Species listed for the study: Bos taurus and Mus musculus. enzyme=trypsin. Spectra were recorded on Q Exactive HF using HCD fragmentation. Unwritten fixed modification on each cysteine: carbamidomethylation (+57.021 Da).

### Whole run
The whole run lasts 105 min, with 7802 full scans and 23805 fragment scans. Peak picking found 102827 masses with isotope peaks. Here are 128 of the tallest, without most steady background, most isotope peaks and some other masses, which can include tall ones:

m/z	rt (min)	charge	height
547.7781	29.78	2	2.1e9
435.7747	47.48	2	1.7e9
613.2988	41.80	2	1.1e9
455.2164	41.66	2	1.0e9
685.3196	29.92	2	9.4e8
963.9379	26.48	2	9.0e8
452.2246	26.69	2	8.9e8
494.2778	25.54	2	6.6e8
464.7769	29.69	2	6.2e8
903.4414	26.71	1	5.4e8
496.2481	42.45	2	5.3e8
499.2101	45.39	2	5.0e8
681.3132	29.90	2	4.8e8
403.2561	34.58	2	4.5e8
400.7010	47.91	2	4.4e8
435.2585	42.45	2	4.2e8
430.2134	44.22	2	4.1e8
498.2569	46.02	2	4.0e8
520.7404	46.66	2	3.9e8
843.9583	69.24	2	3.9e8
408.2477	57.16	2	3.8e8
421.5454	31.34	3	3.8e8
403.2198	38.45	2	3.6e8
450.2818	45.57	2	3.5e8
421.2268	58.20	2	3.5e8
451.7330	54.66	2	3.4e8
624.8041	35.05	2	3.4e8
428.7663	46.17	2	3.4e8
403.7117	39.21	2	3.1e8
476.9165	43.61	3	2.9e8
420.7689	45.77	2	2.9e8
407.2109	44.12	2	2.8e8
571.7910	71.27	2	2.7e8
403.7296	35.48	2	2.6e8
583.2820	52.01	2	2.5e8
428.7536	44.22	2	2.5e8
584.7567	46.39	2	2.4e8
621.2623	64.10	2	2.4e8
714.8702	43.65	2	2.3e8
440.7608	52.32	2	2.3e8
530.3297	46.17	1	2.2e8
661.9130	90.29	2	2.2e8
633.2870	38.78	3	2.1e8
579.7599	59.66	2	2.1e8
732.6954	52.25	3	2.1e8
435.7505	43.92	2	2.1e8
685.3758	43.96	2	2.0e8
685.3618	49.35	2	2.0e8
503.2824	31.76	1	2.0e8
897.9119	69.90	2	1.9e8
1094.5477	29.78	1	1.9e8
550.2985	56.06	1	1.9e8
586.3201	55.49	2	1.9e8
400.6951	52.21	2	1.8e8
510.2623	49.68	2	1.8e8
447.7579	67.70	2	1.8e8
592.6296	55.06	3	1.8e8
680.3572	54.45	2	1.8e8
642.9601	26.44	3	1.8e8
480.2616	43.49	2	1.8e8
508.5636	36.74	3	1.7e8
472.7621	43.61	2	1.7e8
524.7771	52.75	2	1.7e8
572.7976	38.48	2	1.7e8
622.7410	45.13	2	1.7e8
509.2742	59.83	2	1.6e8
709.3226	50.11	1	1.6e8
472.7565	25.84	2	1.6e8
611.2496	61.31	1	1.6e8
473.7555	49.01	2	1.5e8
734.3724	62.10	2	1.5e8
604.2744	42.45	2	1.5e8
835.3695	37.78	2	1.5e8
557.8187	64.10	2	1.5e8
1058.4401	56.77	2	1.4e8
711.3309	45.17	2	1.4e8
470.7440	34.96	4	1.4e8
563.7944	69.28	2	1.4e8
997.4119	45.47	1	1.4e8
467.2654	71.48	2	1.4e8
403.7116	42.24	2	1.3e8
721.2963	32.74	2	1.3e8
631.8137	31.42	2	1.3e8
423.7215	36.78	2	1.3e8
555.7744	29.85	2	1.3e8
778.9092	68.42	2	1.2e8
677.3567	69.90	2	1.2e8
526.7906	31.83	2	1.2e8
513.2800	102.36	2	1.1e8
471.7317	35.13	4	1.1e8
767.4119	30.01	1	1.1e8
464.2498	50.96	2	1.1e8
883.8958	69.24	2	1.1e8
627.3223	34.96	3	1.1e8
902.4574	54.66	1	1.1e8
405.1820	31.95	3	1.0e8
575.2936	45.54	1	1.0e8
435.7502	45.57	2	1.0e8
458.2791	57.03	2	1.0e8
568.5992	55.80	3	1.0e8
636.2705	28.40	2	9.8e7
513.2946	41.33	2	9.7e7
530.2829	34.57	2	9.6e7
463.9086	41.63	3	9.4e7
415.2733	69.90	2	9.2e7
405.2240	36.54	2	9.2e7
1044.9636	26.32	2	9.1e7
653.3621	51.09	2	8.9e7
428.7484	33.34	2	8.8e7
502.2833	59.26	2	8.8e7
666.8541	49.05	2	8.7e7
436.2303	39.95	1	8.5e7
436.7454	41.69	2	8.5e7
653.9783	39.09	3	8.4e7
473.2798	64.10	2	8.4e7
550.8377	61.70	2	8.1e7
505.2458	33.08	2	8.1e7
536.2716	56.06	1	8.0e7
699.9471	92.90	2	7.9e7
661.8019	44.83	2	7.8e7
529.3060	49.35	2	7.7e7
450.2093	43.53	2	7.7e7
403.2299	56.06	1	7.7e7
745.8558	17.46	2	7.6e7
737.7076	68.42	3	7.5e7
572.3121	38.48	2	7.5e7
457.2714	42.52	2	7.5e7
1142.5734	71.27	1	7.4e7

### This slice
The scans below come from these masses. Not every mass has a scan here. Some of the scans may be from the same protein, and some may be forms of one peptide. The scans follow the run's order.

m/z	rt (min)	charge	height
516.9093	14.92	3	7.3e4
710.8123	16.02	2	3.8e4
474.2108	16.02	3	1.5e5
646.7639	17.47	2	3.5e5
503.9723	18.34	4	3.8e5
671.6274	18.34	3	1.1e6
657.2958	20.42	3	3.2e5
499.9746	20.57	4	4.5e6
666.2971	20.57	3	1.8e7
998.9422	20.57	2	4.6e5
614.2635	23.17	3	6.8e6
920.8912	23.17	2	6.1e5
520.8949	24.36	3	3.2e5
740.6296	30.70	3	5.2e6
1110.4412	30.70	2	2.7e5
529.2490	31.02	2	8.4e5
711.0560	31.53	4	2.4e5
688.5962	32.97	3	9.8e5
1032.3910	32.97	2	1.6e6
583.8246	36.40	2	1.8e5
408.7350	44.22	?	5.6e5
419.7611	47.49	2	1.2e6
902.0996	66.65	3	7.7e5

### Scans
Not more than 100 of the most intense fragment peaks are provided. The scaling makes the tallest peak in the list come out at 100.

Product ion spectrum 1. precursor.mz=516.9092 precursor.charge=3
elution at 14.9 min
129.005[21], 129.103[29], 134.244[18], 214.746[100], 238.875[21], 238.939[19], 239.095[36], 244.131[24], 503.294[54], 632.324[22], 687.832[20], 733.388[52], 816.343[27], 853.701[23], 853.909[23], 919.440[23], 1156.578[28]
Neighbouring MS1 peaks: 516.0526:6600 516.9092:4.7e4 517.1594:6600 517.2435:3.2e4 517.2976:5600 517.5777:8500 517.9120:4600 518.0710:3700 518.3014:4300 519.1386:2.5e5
Assigned peaks: 503.294 -> y4, 632.324 -> y5 +E, 733.388 -> y6 +T, 919.440 -> y8 +GE, 244.131 -> b2 +KD, 816.343 -> b7, 129.103 -> y1-H2O
Peptide: KDEQEGETEAERK 0.90
Source protein: Sodium/potassium/calcium exchanger 1 (Slc24a1, Q91WD8)

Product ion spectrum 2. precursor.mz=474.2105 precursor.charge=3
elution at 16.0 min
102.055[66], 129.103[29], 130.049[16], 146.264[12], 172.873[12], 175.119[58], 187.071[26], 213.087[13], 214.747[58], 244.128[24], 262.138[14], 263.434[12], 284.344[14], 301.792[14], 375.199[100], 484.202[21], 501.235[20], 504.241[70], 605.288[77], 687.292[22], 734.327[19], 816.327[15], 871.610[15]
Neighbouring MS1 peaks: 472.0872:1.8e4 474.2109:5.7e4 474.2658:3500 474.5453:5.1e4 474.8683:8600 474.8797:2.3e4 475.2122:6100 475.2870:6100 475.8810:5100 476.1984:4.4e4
Relative to scan 1, the neutral mass is about 128.10 Da lighter. Shared peaks include that scan's b2 and b7. Shifted by that mass: that scan's y4 to 375.199 (y3 here), y6 to 605.288 (y5 here).
Assigned peaks: 175.119 -> y1 +R, 375.199 -> y3 +AE, 504.241 -> y4 +E, 605.288 -> y5 +T, 734.327 -> y6 +E, 244.128 -> b2 +KD, 501.235 -> b4 +EQ, 687.292 -> b6 +EG, 816.327 -> b7 +E, 484.202 -> b4-NH3, 187.071 -> int EG, 102.055 -> immonium E
Peptide: KDEQEGETEAER 0.99
Source protein: Sodium/potassium/calcium exchanger 1 (Slc24a1, Q91WD8)

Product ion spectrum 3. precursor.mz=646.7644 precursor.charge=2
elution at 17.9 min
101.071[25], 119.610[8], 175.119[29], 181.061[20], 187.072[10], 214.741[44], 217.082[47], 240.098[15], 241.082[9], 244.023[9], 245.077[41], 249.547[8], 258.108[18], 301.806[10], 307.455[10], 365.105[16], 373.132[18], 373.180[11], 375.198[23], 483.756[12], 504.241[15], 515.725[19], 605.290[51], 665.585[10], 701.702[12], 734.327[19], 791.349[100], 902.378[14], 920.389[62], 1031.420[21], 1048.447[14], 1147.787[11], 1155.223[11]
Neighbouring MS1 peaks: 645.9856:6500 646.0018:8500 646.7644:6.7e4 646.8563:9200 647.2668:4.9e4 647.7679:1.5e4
Relative to scan 2, this peptide measures about 128.10 Da lighter. The peaks in common include scan 2's y1, y3, y4, y5 and y6. Moved by the same mass: that scan's b4 to 373.132 (b3 here).
Assigned peaks: 175.119 -> y1 +R, 375.198 -> y3 +AE, 504.241 -> y4 +E, 605.290 -> y5 +T, 734.327 -> y6 +E, 791.349 -> y7 +G, 920.389 -> y8 +E, 1048.447 -> y9 +Q, 245.077 -> b2 +DE, 373.132 -> b3 +Q, 902.378 -> y8-H2O, 1031.420 -> y9-NH3, 515.725 -> y9-H2O 2+, 217.082 -> a2, 187.072 -> int EG, 240.098 -> int EQ-H2O, 258.108 -> int EQ, 101.071 -> immonium Q
Peptide: DEQEGETEAER 0.99
Source protein: Sodium/potassium/calcium exchanger 1 (Slc24a1, Q91WD8)

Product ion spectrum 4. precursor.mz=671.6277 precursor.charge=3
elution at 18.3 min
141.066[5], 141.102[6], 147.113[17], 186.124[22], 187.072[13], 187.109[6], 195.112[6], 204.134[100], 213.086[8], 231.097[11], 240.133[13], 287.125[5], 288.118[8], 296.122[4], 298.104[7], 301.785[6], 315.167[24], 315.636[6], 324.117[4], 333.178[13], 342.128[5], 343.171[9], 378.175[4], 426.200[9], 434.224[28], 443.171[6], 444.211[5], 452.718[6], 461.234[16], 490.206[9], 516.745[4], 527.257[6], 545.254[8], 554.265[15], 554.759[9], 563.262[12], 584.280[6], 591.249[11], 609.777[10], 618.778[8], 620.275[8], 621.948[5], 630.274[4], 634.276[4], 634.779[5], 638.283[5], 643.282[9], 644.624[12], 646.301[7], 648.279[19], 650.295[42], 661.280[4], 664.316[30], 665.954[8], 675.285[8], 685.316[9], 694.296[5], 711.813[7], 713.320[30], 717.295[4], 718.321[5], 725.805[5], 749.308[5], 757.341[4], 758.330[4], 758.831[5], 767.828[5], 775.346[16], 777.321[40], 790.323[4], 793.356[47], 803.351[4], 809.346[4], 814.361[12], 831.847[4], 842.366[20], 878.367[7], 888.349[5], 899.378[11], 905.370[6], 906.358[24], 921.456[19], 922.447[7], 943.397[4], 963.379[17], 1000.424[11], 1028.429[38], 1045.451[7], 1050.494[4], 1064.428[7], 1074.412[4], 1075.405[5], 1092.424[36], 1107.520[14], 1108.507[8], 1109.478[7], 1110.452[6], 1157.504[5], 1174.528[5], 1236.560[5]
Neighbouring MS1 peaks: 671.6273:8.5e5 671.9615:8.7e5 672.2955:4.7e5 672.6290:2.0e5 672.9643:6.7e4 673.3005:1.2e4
Assigned peaks: 147.113 -> y1 +K, 204.134 -> y2 +G, 333.178 -> y3 +E, 434.224 -> y4 +T, 563.262 -> y5 +E, 664.316 -> y6 +T, 793.356 -> y7 +E, 921.456 -> y8 +K, 461.234 -> y8 2+, 1050.494 -> y9 +E, 1107.520 -> y10 +G, 554.265 -> y10 2+, 1236.560 -> y11 +E, 618.778 -> y11 2+, 711.813 -> y13 2+ +GE, 343.171 -> b3 +RGE, 490.206 -> b4 +M(ox), 591.249 -> b5 +T, 648.279 -> b6 +G, 777.321 -> b7 +E, 906.358 -> b8 +E, 963.379 -> b9 +G, 1092.424 -> b10 +E, 675.285 -> b12 2+ +KE, 725.805 -> b13 2+ +T, 790.323 -> b14 2+ +E, 905.370 -> b16 2+ +TE, 186.124 -> y2-H2O, 187.109 -> y2-NH3, 315.167 -> y3-H2O, 545.254 -> y5-H2O, 646.301 -> y6-H2O, 775.346 -> y7-H2O, 452.718 -> y8-NH3 2+, 516.745 -> y9-H2O 2+, 609.777 -> y11-H2O 2+, 527.257 -> b5-CH4SO, 287.125 -> b5-H2O 2+, 584.280 -> b6-CH4SO, 630.274 -> b6-H2O, 315.636 -> b6-H2O 2+, 713.320 -> b7-CH4SO, 842.366 -> b8-CH4SO, 888.349 -> b8-H2O, 1028.429 -> b10-CH4SO, 1074.412 -> b10-H2O, 1075.405 -> b10-NH3, 717.295 -> b13-NH3 2+, 831.847 -> b15-H2O 2+, 878.367 -> a8, 1064.428 -> a10, 650.295 -> precursor-CH4SO 3+, 665.954 -> precursor-NH3 3+, 187.072 -> int GE, 213.086 -> int ET-H2O, 231.097 -> int ET, 288.118 -> int TGE, 444.211 -> int EGEK
Peptide: RGEM(ox)TGEEGEKETETEGK 0.99
Source protein: Sodium/potassium/calcium exchanger 1 (Slc24a1, Q91WD8)

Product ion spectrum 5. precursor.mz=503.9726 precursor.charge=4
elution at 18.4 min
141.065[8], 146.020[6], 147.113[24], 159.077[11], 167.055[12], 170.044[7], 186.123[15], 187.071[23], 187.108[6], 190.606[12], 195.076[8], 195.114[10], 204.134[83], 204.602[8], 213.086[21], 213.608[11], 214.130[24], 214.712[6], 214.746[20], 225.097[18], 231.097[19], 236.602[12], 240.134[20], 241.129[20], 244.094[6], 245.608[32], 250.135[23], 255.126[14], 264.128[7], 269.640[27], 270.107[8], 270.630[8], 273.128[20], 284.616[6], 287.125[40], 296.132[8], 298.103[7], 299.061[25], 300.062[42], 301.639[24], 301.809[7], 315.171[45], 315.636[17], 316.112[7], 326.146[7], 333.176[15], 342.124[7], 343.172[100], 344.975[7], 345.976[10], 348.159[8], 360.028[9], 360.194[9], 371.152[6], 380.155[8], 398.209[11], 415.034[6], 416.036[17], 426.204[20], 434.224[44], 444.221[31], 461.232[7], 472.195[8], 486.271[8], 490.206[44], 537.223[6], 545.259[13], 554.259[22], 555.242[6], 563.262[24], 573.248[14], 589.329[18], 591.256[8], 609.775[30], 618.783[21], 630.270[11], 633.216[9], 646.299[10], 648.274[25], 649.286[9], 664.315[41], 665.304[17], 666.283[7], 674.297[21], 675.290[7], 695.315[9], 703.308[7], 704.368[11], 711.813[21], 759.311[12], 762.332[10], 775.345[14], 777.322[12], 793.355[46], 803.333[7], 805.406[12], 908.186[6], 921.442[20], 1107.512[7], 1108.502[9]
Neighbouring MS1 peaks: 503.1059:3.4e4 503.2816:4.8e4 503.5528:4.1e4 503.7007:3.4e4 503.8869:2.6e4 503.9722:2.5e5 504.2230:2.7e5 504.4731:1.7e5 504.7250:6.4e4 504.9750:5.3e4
The same neutral mass as scan 4, in a different charge state and at about the same time. The peaks in common include scan 4's y6, y7, y8, y8 2+, y10, y10 2+, y11 2+ and y13 2+.
Assigned peaks: 147.113 -> y1 +K, 204.134 -> y2 +G, 333.176 -> y3 +E, 434.224 -> y4 +T, 563.262 -> y5 +E, 664.315 -> y6 +T, 793.355 -> y7 +E, 921.442 -> y8 +K, 461.232 -> y8 2+, 1107.512 -> y10 +GE, 554.259 -> y10 2+, 618.783 -> y11 2+ +E, 711.813 -> y13 2+ +GE, 762.332 -> y14 2+ +T, 214.130 -> b2 +RG, 343.172 -> b3 +E, 490.206 -> b4 +M(ox), 245.608 -> b4 2+, 591.256 -> b5 +T, 296.132 -> b5 2+, 648.274 -> b6 +G, 777.322 -> b7 +E, 675.290 -> b12 2+, 186.123 -> y2-H2O, 187.108 -> y2-NH3, 315.171 -> y3-H2O, 545.259 -> y5-H2O, 273.128 -> y5-H2O 2+, 646.299 -> y6-H2O, 775.345 -> y7-H2O, 609.775 -> y11-H2O 2+, 674.297 -> y12-H2O 2+, 703.308 -> y13-NH3 2+, 326.146 -> b3-NH3, 472.195 -> b4-H2O, 236.602 -> b4-H2O 2+, 573.248 -> b5-H2O, 287.125 -> b5-H2O 2+, 630.270 -> b6-H2O, 315.636 -> b6-H2O 2+, 759.311 -> b7-H2O, 380.155 -> b7-H2O 2+, 666.283 -> b12-H2O 2+, 141.065 -> int TG-H2O, 159.077 -> int TG, 187.071 -> int GE, 213.086 -> int ET-H2O, 231.097 -> int ET, 298.103 -> int GEE-H2O, 316.112 -> int GEE
Peptide: RGEM(ox)TGEEGEKETETEGK 0.99
Source protein: Sodium/potassium/calcium exchanger 1 (Slc24a1, Q91WD8)

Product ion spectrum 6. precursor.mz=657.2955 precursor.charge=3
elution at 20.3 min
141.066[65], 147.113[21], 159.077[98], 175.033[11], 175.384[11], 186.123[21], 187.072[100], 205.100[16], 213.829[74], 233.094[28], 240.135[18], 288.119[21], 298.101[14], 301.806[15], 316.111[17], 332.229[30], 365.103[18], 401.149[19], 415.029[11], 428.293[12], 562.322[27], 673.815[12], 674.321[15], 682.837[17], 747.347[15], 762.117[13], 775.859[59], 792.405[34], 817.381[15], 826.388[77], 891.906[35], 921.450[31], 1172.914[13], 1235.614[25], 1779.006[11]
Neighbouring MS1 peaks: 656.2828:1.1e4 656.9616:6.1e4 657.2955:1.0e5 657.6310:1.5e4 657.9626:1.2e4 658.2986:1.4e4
Assigned peaks: 147.113 -> y1 +K, 332.229 -> y3 +GK, 562.322 -> y5 +TE, 792.405 -> y7 +TE, 921.450 -> y8 +E, 1235.614 -> y11 +GEK, 682.837 -> y12 2+ +E, 747.347 -> y13 2+ +E, 775.859 -> y14 2+ +G, 826.388 -> y15 2+ +T, 891.906 -> y16 2+ +M, 187.072 -> b2 +GE, 673.815 -> y12-H2O 2+, 674.321 -> y12-NH3 2+, 817.381 -> y15-H2O 2+, 401.149 -> b4-H2O, 159.077 -> a2, 186.123 -> int GK, 205.100 -> int MT-CO, 233.094 -> int MT, 288.119 -> int TGE, 298.101 -> int GEE-H2O, 316.111 -> int GEE
Peptide: GEMTGEEGEKETETEGKK isolated at M+1 0.99
Source protein: Sodium/potassium/calcium exchanger 1 (Slc24a1, Q91WD8)

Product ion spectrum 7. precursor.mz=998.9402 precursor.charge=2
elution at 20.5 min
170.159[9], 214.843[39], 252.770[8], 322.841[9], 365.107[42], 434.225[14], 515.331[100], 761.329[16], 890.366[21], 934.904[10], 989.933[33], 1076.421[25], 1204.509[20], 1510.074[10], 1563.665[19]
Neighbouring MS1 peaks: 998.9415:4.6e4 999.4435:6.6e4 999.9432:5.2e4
Compared with scan 4, the neutral mass is about 16.00 Da lighter. The peaks in common include scan 4's y4. Shifted by that mass: scan 4's b7 to 761.329, b8 to 890.366, b10 to 1076.421.
Assigned peaks: 434.225 -> y4, 761.329 -> b7, 890.366 -> b8 +E, 1076.421 -> b10 +GE, 1204.509 -> b11 +K, 1563.665 -> b14 +ETE, 989.933 -> precursor-H2O 2+
Peptide: RGEMTGEEGEKETETEGK 0.90
Source protein: Sodium/potassium/calcium exchanger 1 (Slc24a1, Q91WD8)

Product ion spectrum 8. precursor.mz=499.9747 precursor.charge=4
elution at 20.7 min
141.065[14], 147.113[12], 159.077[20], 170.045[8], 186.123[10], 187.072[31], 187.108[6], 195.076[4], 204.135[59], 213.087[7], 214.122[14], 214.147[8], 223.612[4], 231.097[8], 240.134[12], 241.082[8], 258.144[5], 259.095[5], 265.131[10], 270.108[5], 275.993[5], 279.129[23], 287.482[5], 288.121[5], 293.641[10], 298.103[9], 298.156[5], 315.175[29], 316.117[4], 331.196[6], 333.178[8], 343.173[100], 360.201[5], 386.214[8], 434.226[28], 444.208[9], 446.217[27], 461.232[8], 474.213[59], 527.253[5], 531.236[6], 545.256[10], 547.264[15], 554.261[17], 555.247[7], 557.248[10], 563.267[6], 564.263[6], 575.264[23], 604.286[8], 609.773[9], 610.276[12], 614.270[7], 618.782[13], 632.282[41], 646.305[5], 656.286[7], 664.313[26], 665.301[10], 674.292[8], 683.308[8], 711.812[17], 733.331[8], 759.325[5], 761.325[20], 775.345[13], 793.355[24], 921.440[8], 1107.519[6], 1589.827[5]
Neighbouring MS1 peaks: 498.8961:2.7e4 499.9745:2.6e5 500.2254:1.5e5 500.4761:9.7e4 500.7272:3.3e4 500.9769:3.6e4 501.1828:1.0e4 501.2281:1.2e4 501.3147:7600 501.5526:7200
Relative to scan 4, the neutral mass is about 15.99 Da lighter. Shared peaks include scan 4's y6, y7, y8, y8 2+, y10, y10 2+, y11 2+ and y13 2+. Shifted by that mass: that scan's b4 to 474.213, b5 to 575.264, b6 to 632.282, b7 to 761.325.
Assigned peaks: 147.113 -> y1 +K, 204.135 -> y2 +G, 333.178 -> y3 +E, 434.226 -> y4 +T, 563.267 -> y5 +E, 664.313 -> y6 +T, 793.355 -> y7 +E, 921.440 -> y8 +K, 461.232 -> y8 2+, 1107.519 -> y10 +GE, 554.261 -> y10 2+, 618.782 -> y11 2+ +E, 683.308 -> y12 2+ +E, 711.812 -> y13 2+ +G, 614.270 -> y17 3+, 343.173 -> b3 +RGE, 474.213 -> b4 +M, 575.264 -> b5 +T, 632.282 -> b6 +G, 761.325 -> b7 +E, 186.123 -> y2-H2O, 187.108 -> y2-NH3, 545.256 -> y5-H2O, 646.305 -> y6-H2O, 775.345 -> y7-H2O, 609.773 -> y11-H2O 2+, 610.276 -> y11-NH3 2+, 674.292 -> y12-H2O 2+, 557.248 -> b5-H2O, 279.129 -> b5-H2O 2+, 315.175 -> a3, 446.217 -> a4, 547.264 -> a5, 604.286 -> a6, 733.331 -> a7, 141.065 -> int TG-H2O, 159.077 -> int TG, 187.072 -> int GE, 213.087 -> int ET-H2O, 231.097 -> int ET, 240.134 -> int EK-H2O, 241.082 -> int EE-H2O, 258.144 -> int EK, 259.095 -> int EE, 270.108 -> int TGE-H2O, 288.121 -> int TGE, 298.103 -> int GEE-H2O, 316.117 -> int GEE, 444.208 -> int EGEK
Peptide: RGEMTGEEGEKETETEGK 0.99
Source protein: Sodium/potassium/calcium exchanger 1 (Slc24a1, Q91WD8)

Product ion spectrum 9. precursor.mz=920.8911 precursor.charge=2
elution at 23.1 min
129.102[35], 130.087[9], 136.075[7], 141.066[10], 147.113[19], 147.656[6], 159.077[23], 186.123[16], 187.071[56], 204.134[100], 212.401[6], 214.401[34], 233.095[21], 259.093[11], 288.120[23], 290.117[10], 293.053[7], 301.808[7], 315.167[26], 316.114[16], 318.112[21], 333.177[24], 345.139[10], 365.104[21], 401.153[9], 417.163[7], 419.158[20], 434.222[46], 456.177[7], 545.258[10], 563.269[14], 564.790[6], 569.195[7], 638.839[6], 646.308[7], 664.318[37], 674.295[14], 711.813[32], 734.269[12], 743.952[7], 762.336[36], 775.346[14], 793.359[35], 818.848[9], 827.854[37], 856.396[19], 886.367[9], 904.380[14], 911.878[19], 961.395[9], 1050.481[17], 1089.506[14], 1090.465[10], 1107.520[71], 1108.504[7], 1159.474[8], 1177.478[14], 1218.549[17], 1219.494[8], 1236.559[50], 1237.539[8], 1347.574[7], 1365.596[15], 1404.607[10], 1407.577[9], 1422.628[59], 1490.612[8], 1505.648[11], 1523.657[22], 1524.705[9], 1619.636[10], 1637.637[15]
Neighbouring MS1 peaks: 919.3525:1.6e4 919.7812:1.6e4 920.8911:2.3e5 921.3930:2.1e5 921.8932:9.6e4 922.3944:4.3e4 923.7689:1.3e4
Against scan 7, the neutral mass is about 156.10 Da lighter. Shared peaks include that scan's y4. Moved by the same mass: scan 7's b8 to 734.269 (b7 here), b14 to 1407.577 (b13 here).
Assigned peaks: 147.113 -> y1 +K, 204.134 -> y2 +G, 333.177 -> y3 +E, 434.222 -> y4 +T, 563.269 -> y5 +E, 664.318 -> y6 +T, 793.359 -> y7 +E, 1050.481 -> y9 +EK, 1107.520 -> y10 +G, 1236.559 -> y11 +E, 1365.596 -> y12 +E, 1422.628 -> y13 +G, 711.813 -> y13 2+, 1523.657 -> y14 +T, 762.336 -> y14 2+, 827.854 -> y15 2+ +M, 187.071 -> b2 +GE, 318.112 -> b3 +M, 419.158 -> b4 +T, 734.269 -> b7 +GEE, 1177.478 -> b11, 1407.577 -> b13 +TE, 1637.637 -> b15 +TE, 129.102 -> y1-H2O, 130.087 -> y1-NH3, 186.123 -> y2-H2O, 315.167 -> y3-H2O, 545.258 -> y5-H2O, 646.308 -> y6-H2O, 775.346 -> y7-H2O, 1089.506 -> y10-H2O, 1218.549 -> y11-H2O, 1347.574 -> y12-H2O, 674.295 -> y12-H2O 2+, 1404.607 -> y13-H2O, 1505.648 -> y14-H2O, 818.848 -> y15-H2O 2+, 401.153 -> b4-H2O, 1159.474 -> b11-H2O, 1490.612 -> b14-H2O, 1619.636 -> b15-H2O, 159.077 -> a2, 290.117 -> a3, 911.878 -> precursor-H2O 2+, 233.095 -> int MT, 259.093 -> int EE, 288.120 -> int TGE, 316.114 -> int GEE, 417.163 -> int TGEE
Peptide: GEMTGEEGEKETETEGK 0.99
Source protein: Sodium/potassium/calcium exchanger 1 (Slc24a1, Q91WD8)

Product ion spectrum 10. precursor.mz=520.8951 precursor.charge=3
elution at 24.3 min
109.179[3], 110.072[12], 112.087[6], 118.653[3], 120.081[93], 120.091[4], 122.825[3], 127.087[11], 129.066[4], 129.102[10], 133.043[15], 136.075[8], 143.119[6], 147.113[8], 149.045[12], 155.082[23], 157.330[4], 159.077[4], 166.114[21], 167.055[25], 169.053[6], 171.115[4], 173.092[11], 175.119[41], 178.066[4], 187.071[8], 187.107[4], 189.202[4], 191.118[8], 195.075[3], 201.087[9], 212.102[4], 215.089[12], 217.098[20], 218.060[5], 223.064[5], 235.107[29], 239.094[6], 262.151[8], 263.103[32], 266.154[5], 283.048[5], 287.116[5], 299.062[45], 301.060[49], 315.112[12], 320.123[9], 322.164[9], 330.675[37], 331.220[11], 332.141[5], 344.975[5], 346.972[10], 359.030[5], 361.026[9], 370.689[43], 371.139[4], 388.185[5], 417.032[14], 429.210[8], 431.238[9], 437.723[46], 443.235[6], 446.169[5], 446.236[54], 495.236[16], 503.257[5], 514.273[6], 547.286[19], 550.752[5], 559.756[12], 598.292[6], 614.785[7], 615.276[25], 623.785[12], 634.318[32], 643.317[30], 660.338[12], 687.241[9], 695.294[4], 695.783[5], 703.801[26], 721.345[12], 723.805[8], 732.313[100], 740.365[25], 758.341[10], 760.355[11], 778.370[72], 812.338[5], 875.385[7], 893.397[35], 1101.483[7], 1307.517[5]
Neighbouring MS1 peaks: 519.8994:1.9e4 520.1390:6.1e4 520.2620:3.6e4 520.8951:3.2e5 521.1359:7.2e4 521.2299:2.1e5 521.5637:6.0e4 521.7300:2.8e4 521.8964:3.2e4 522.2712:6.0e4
Assigned peaks: 175.119 -> y1 +R, 331.220 -> y2 +R, 166.114 -> y2 2+, 266.154 -> y4 2+ +AE, 660.338 -> y5 +E, 330.675 -> y5 2+, 388.185 -> y6 2+ +D, 437.723 -> y7 2+ +V, 495.236 -> y8 2+ +D, 559.756 -> y9 2+ +E, 623.785 -> y10 2+ +Q, 703.801 -> y11 2+ +C, 732.313 -> y12 2+ +G, 155.082 -> b2 +PG, 315.112 -> b3 +C, 687.241 -> b6 +QED, 443.235 -> y3-NH3, 514.273 -> y4-NH3, 643.317 -> y5-NH3, 322.164 -> y5-NH3 2+, 758.341 -> y6-NH3, 429.210 -> y7-NH3 2+, 1101.483 -> y9-NH3, 550.752 -> y9-H2O 2+, 614.785 -> y10-H2O 2+, 615.276 -> y10-NH3 2+, 695.294 -> y11-NH3 2+, 723.805 -> y12-NH3 2+, 127.087 -> a2, 287.116 -> a3, 112.087 -> immonium R-NH3, 133.043 -> immonium C(cam)
Peptide: PGCQEDVDEAERR 0.99
Source protein: Sodium/potassium/calcium exchanger 1 (Slc24a1, Q91WD8)

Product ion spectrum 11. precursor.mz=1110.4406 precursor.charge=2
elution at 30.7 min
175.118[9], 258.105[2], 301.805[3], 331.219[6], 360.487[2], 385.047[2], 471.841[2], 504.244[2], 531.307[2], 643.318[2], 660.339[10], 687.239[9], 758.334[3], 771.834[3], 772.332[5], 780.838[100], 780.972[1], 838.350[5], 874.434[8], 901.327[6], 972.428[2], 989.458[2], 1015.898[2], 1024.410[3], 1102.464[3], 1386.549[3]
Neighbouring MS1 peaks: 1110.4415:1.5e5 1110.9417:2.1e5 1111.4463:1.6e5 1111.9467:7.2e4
Relative to scan 10, this peptide measures about 659.20 Da heavier. Shared peaks include scan 10's y1, y2 and y5.
Assigned peaks: 175.118 -> y1 +R, 331.219 -> y2 +R, 660.339 -> y5 +EAE, 874.434 -> y7 +VD, 989.458 -> y8 +D, 780.838 -> y13 2+, 838.350 -> y14 2+ +D, 1024.410 -> y17 2+ +QED, 643.318 -> y5-NH3, 758.334 -> y6-NH3, 972.428 -> y8-NH3, 771.834 -> y13-H2O 2+, 772.332 -> y13-NH3 2+, 1015.898 -> y17-NH3 2+, 258.105 -> int QE, 687.239 -> int PGCQED
Peptide: GDQEDDPGCQEDVDEAERR 0.99
Source protein: Sodium/potassium/calcium exchanger 1 (Slc24a1, Q91WD8)

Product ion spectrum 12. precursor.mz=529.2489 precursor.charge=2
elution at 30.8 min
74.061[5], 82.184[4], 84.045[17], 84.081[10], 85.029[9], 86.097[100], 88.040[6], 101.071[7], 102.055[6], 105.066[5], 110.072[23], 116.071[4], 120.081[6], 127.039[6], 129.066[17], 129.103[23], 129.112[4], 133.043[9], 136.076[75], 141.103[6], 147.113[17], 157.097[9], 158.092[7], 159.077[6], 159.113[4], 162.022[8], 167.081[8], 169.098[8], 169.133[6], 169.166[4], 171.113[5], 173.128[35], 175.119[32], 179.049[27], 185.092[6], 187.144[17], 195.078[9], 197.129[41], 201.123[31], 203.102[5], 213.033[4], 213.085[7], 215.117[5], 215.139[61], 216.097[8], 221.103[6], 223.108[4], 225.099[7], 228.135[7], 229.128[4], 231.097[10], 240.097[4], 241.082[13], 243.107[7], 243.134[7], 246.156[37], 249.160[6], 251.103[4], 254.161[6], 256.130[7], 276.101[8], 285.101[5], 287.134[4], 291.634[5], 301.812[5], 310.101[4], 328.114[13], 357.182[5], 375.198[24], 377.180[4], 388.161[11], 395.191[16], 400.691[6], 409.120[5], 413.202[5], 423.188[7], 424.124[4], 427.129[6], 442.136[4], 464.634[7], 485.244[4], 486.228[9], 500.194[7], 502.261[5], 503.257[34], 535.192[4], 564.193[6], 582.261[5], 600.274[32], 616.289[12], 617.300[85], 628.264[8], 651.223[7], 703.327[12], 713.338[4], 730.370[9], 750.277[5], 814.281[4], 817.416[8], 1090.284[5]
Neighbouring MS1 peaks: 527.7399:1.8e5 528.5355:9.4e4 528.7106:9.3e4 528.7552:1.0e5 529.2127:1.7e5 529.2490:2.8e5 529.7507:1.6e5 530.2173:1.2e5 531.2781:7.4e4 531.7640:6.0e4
Assigned peaks: 175.119 -> y1 +R, 246.156 -> y2 +A, 375.198 -> y3 +E, 503.257 -> y4 +Q, 617.300 -> y5 +N, 817.416 -> y7 +SL, 241.082 -> b2 +(pyro)-QE, 328.114 -> b3 +S, 158.092 -> y1-NH3, 229.128 -> y2-NH3, 485.244 -> y4-H2O, 486.228 -> y4-NH3, 600.274 -> y5-NH3, 310.101 -> b3-H2O, 423.188 -> b4-H2O, 84.045 -> a1, 213.085 -> a2, 86.097 -> immonium L/I, 101.071 -> immonium Q, 102.055 -> immonium E, 129.112 -> immonium R
Peptide: (pyro)-QESLNQEAR 0.99
Source protein: Sodium/potassium/calcium exchanger 1 (Slc24a1, Q91WD8)

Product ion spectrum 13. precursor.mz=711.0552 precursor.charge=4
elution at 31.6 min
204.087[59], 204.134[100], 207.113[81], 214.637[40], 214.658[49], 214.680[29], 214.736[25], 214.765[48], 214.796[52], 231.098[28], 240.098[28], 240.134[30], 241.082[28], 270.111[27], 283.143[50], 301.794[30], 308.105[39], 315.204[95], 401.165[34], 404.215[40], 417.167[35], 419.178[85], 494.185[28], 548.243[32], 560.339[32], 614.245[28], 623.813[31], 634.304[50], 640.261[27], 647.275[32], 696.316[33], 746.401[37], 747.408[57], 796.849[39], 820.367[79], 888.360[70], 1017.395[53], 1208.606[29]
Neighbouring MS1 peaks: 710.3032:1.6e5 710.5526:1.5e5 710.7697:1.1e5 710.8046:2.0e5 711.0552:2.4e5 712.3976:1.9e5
Assigned peaks: 204.134 -> y2 +GK, 404.215 -> y4 +AE, 634.304 -> y6 +TE, 820.367 -> y8 +GE, 696.316 -> y13 2+, 888.360 -> b7, 1017.395 -> b8 +E, 240.134 -> b2-H2O
Peptide: KEDEQEEETEAEGKEQEGETEAEGK isolated at M+3 0.90
Source protein: Sodium/potassium/calcium exchanger 1 (Slc24a1, Q91WD8)

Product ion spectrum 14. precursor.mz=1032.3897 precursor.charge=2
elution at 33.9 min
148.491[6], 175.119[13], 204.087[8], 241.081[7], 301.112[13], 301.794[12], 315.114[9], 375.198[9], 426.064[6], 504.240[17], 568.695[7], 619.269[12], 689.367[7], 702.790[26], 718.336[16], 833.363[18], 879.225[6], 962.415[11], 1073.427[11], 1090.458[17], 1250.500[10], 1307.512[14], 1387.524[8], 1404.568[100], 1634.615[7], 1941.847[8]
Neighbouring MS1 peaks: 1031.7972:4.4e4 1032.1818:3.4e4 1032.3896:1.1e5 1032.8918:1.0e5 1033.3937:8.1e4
Relative to scan 11, the neutral mass is about 156.10 Da lighter. The peaks in common include that scan's y1. Shifted by that mass, divided by the ion's charge: scan 11's y5 to 504.240 (y4 here), y7 to 718.336 (y6 here), y8 to 833.363 (y7 here), y13 2+ to 702.790 (y12 2+ here).
Assigned peaks: 175.119 -> y1 +R, 375.198 -> y3 +AE, 504.240 -> y4 +E, 619.269 -> y5 +D, 718.336 -> y6 +V, 833.363 -> y7 +D, 962.415 -> y8 +E, 1090.458 -> y9 +Q, 1250.500 -> y10 +C, 1307.512 -> y11 +G, 1404.568 -> y12 +P, 702.790 -> y12 2+, 1634.615 -> y14 +DD, 301.112 -> b3 +GDQ, 1073.427 -> y9-NH3, 1387.524 -> y12-NH3, 315.114 -> int PGC
Peptide: GDQEDDPGCQEDVDEAER 0.99
Source protein: Sodium/potassium/calcium exchanger 1 (Slc24a1, Q91WD8)

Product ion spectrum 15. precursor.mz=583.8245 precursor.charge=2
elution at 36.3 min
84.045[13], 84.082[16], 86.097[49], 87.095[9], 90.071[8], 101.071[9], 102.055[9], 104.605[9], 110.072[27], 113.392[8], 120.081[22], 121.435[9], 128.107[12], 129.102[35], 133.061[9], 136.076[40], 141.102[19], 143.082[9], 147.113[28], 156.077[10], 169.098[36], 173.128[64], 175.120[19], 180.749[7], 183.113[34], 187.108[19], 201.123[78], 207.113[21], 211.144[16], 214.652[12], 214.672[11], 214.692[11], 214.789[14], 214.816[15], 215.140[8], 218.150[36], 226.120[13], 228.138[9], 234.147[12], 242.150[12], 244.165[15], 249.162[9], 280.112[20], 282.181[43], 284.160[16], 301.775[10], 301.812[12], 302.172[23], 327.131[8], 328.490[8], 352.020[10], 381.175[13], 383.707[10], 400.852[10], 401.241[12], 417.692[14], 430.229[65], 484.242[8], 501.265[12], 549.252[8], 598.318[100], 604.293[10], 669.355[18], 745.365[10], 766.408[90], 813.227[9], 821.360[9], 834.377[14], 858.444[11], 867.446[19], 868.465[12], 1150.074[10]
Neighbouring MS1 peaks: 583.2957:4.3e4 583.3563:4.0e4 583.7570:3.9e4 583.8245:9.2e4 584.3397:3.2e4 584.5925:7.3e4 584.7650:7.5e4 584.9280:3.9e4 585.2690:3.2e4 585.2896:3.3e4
Assigned peaks: 147.113 -> y1 +K, 218.150 -> y2 +A, 430.229 -> y4 +PD, 501.265 -> y5 +A, 598.318 -> y6 +P, 669.355 -> y7 +A, 766.408 -> y8 +P, 383.707 -> y8 2+, 867.446 -> y9 +T, 201.123 -> b2 +VT, 401.241 -> b4 +VT, 129.102 -> y1-H2O, 484.242 -> y5-NH3, 183.113 -> b2-H2O, 282.181 -> b3-H2O, 173.128 -> a2, 141.102 -> int PA-CO, 169.098 -> int PA, 284.160 -> int TVT-H2O, 302.172 -> int TVT, 381.175 -> int PAPD, 84.082 -> immonium K-NH3
Peptide: VTVTPAPAPDAK 0.99
Source protein: Sodium/potassium/calcium exchanger 1 (Slc24a1, Q91WD8)

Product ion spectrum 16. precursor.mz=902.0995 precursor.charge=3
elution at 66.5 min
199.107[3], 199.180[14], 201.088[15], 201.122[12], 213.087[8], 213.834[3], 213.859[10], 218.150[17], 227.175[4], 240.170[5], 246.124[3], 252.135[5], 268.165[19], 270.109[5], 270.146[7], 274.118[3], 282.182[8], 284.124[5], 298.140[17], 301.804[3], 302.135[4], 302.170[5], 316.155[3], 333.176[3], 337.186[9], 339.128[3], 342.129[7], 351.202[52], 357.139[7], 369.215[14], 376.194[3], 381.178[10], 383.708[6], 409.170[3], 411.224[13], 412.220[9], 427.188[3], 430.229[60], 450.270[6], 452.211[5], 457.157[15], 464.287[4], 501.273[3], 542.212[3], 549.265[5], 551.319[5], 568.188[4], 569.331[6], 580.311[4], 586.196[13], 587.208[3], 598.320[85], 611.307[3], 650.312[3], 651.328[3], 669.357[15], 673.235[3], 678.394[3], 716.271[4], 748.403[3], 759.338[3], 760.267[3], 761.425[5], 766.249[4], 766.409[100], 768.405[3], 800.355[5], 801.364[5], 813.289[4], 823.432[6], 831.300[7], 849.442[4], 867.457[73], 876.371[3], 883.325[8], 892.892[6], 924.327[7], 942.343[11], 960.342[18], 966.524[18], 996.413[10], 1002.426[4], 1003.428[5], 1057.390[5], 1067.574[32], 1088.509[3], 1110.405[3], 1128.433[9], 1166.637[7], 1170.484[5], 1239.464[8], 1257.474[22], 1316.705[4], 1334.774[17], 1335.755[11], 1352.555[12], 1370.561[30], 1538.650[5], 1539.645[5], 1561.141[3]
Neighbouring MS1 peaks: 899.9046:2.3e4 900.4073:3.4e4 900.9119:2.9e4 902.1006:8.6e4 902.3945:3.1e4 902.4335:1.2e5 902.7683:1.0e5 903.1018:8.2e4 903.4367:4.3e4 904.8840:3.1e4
Compared with scan 15, this peptide measures about 1537.64 Da heavier. Recurring here: that scan's y2, y4, y6, y7, y8, y8 2+ and y9.
Assigned peaks: 218.150 -> y2 +AK, 333.176 -> y3 +D, 430.229 -> y4 +P, 598.320 -> y6 +PA, 669.357 -> y7 +A, 766.409 -> y8 +P, 383.708 -> y8 2+, 867.457 -> y9 +T, 966.524 -> y10 +V, 1067.574 -> y11 +T, 1166.637 -> y12 +V, 201.088 -> b2 +AE, 716.271 -> b7, 831.300 -> b8 +D, 960.342 -> b9 +E, 1057.390 -> b10 +P, 1128.433 -> b11 +A, 1257.474 -> b12 +E, 1370.561 -> b13 +L, 1538.650 -> b15 +PA, 201.122 -> y2-NH3, 412.220 -> y4-H2O, 580.311 -> y6-H2O, 748.403 -> y8-H2O, 849.442 -> y9-H2O, 270.109 -> b3-H2O, 357.139 -> b4-H2O, 813.289 -> b8-H2O, 1239.464 -> b12-H2O, 1352.555 -> b13-H2O, 199.107 -> int TP, 213.087 -> int PD, 252.135 -> int TPA-H2O, 268.165 -> int PAV, 270.146 -> int TPA, 282.182 -> int LPA, 284.124 -> int APD, 298.140 -> int EPA, 302.170 -> int TVT, 337.186 -> int PAPA, 342.129 -> int PDE, 369.215 -> int PAVT, 381.178 -> int PAPD, 411.224 -> int PAEL, 452.211 -> int PAPDA, 457.157 -> int PDED, 549.265 -> int PAPAPD, 569.331 -> int PAVTVT, 586.196 -> int PDEDE, 1539.645 -> b15 M+1
Peptide: AESSPDEDEPAELPAVTVTPAPAPDAK 0.99
Source protein: Sodium/potassium/calcium exchanger 1 (Slc24a1, Q91WD8)

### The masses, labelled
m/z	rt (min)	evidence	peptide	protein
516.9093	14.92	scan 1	KDEQEGETEAERK	Slc24a1
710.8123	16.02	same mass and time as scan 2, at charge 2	KDEQEGETEAER	Slc24a1
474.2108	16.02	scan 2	KDEQEGETEAER	Slc24a1
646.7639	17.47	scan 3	DEQEGETEAER	Slc24a1
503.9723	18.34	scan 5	RGEM(ox)TGEEGEKETETEGK	Slc24a1
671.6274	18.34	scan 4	RGEM(ox)TGEEGEKETETEGK	Slc24a1
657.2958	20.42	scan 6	GEMTGEEGEKETETEGKK isolated at M+1	Slc24a1
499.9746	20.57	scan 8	RGEMTGEEGEKETETEGK	Slc24a1
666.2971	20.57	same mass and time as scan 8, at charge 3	RGEMTGEEGEKETETEGK	Slc24a1
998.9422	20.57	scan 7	RGEMTGEEGEKETETEGK	Slc24a1
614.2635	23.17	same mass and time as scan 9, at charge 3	GEMTGEEGEKETETEGK	Slc24a1
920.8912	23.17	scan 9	GEMTGEEGEKETETEGK	Slc24a1
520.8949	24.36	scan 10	PGCQEDVDEAERR	Slc24a1
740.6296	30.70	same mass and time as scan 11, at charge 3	GDQEDDPGCQEDVDEAERR	Slc24a1
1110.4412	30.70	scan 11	GDQEDDPGCQEDVDEAERR	Slc24a1
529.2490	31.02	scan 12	(pyro)-QESLNQEAR	Slc24a1
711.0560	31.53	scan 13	KEDEQEEETEAEGKEQEGETEAEGK isolated at M+3	Slc24a1
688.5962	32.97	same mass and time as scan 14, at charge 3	GDQEDDPGCQEDVDEAER	Slc24a1
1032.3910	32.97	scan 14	GDQEDDPGCQEDVDEAER	Slc24a1
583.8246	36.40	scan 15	VTVTPAPAPDAK	Slc24a1
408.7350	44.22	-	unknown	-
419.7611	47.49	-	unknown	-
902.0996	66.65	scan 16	AESSPDEDEPAELPAVTVTPAPAPDAK	Slc24a1

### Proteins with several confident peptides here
- Scans 1, 2, 3, 4, 5, 6, 7, 8, 9, 10, 11, 12, 13, 14, 15 and 16: 13 peptides of Sodium/potassium/calcium exchanger 1 (Slc24a1, Q91WD8). These scans cover residues 659-667 and 674-773 of its 1130 residues.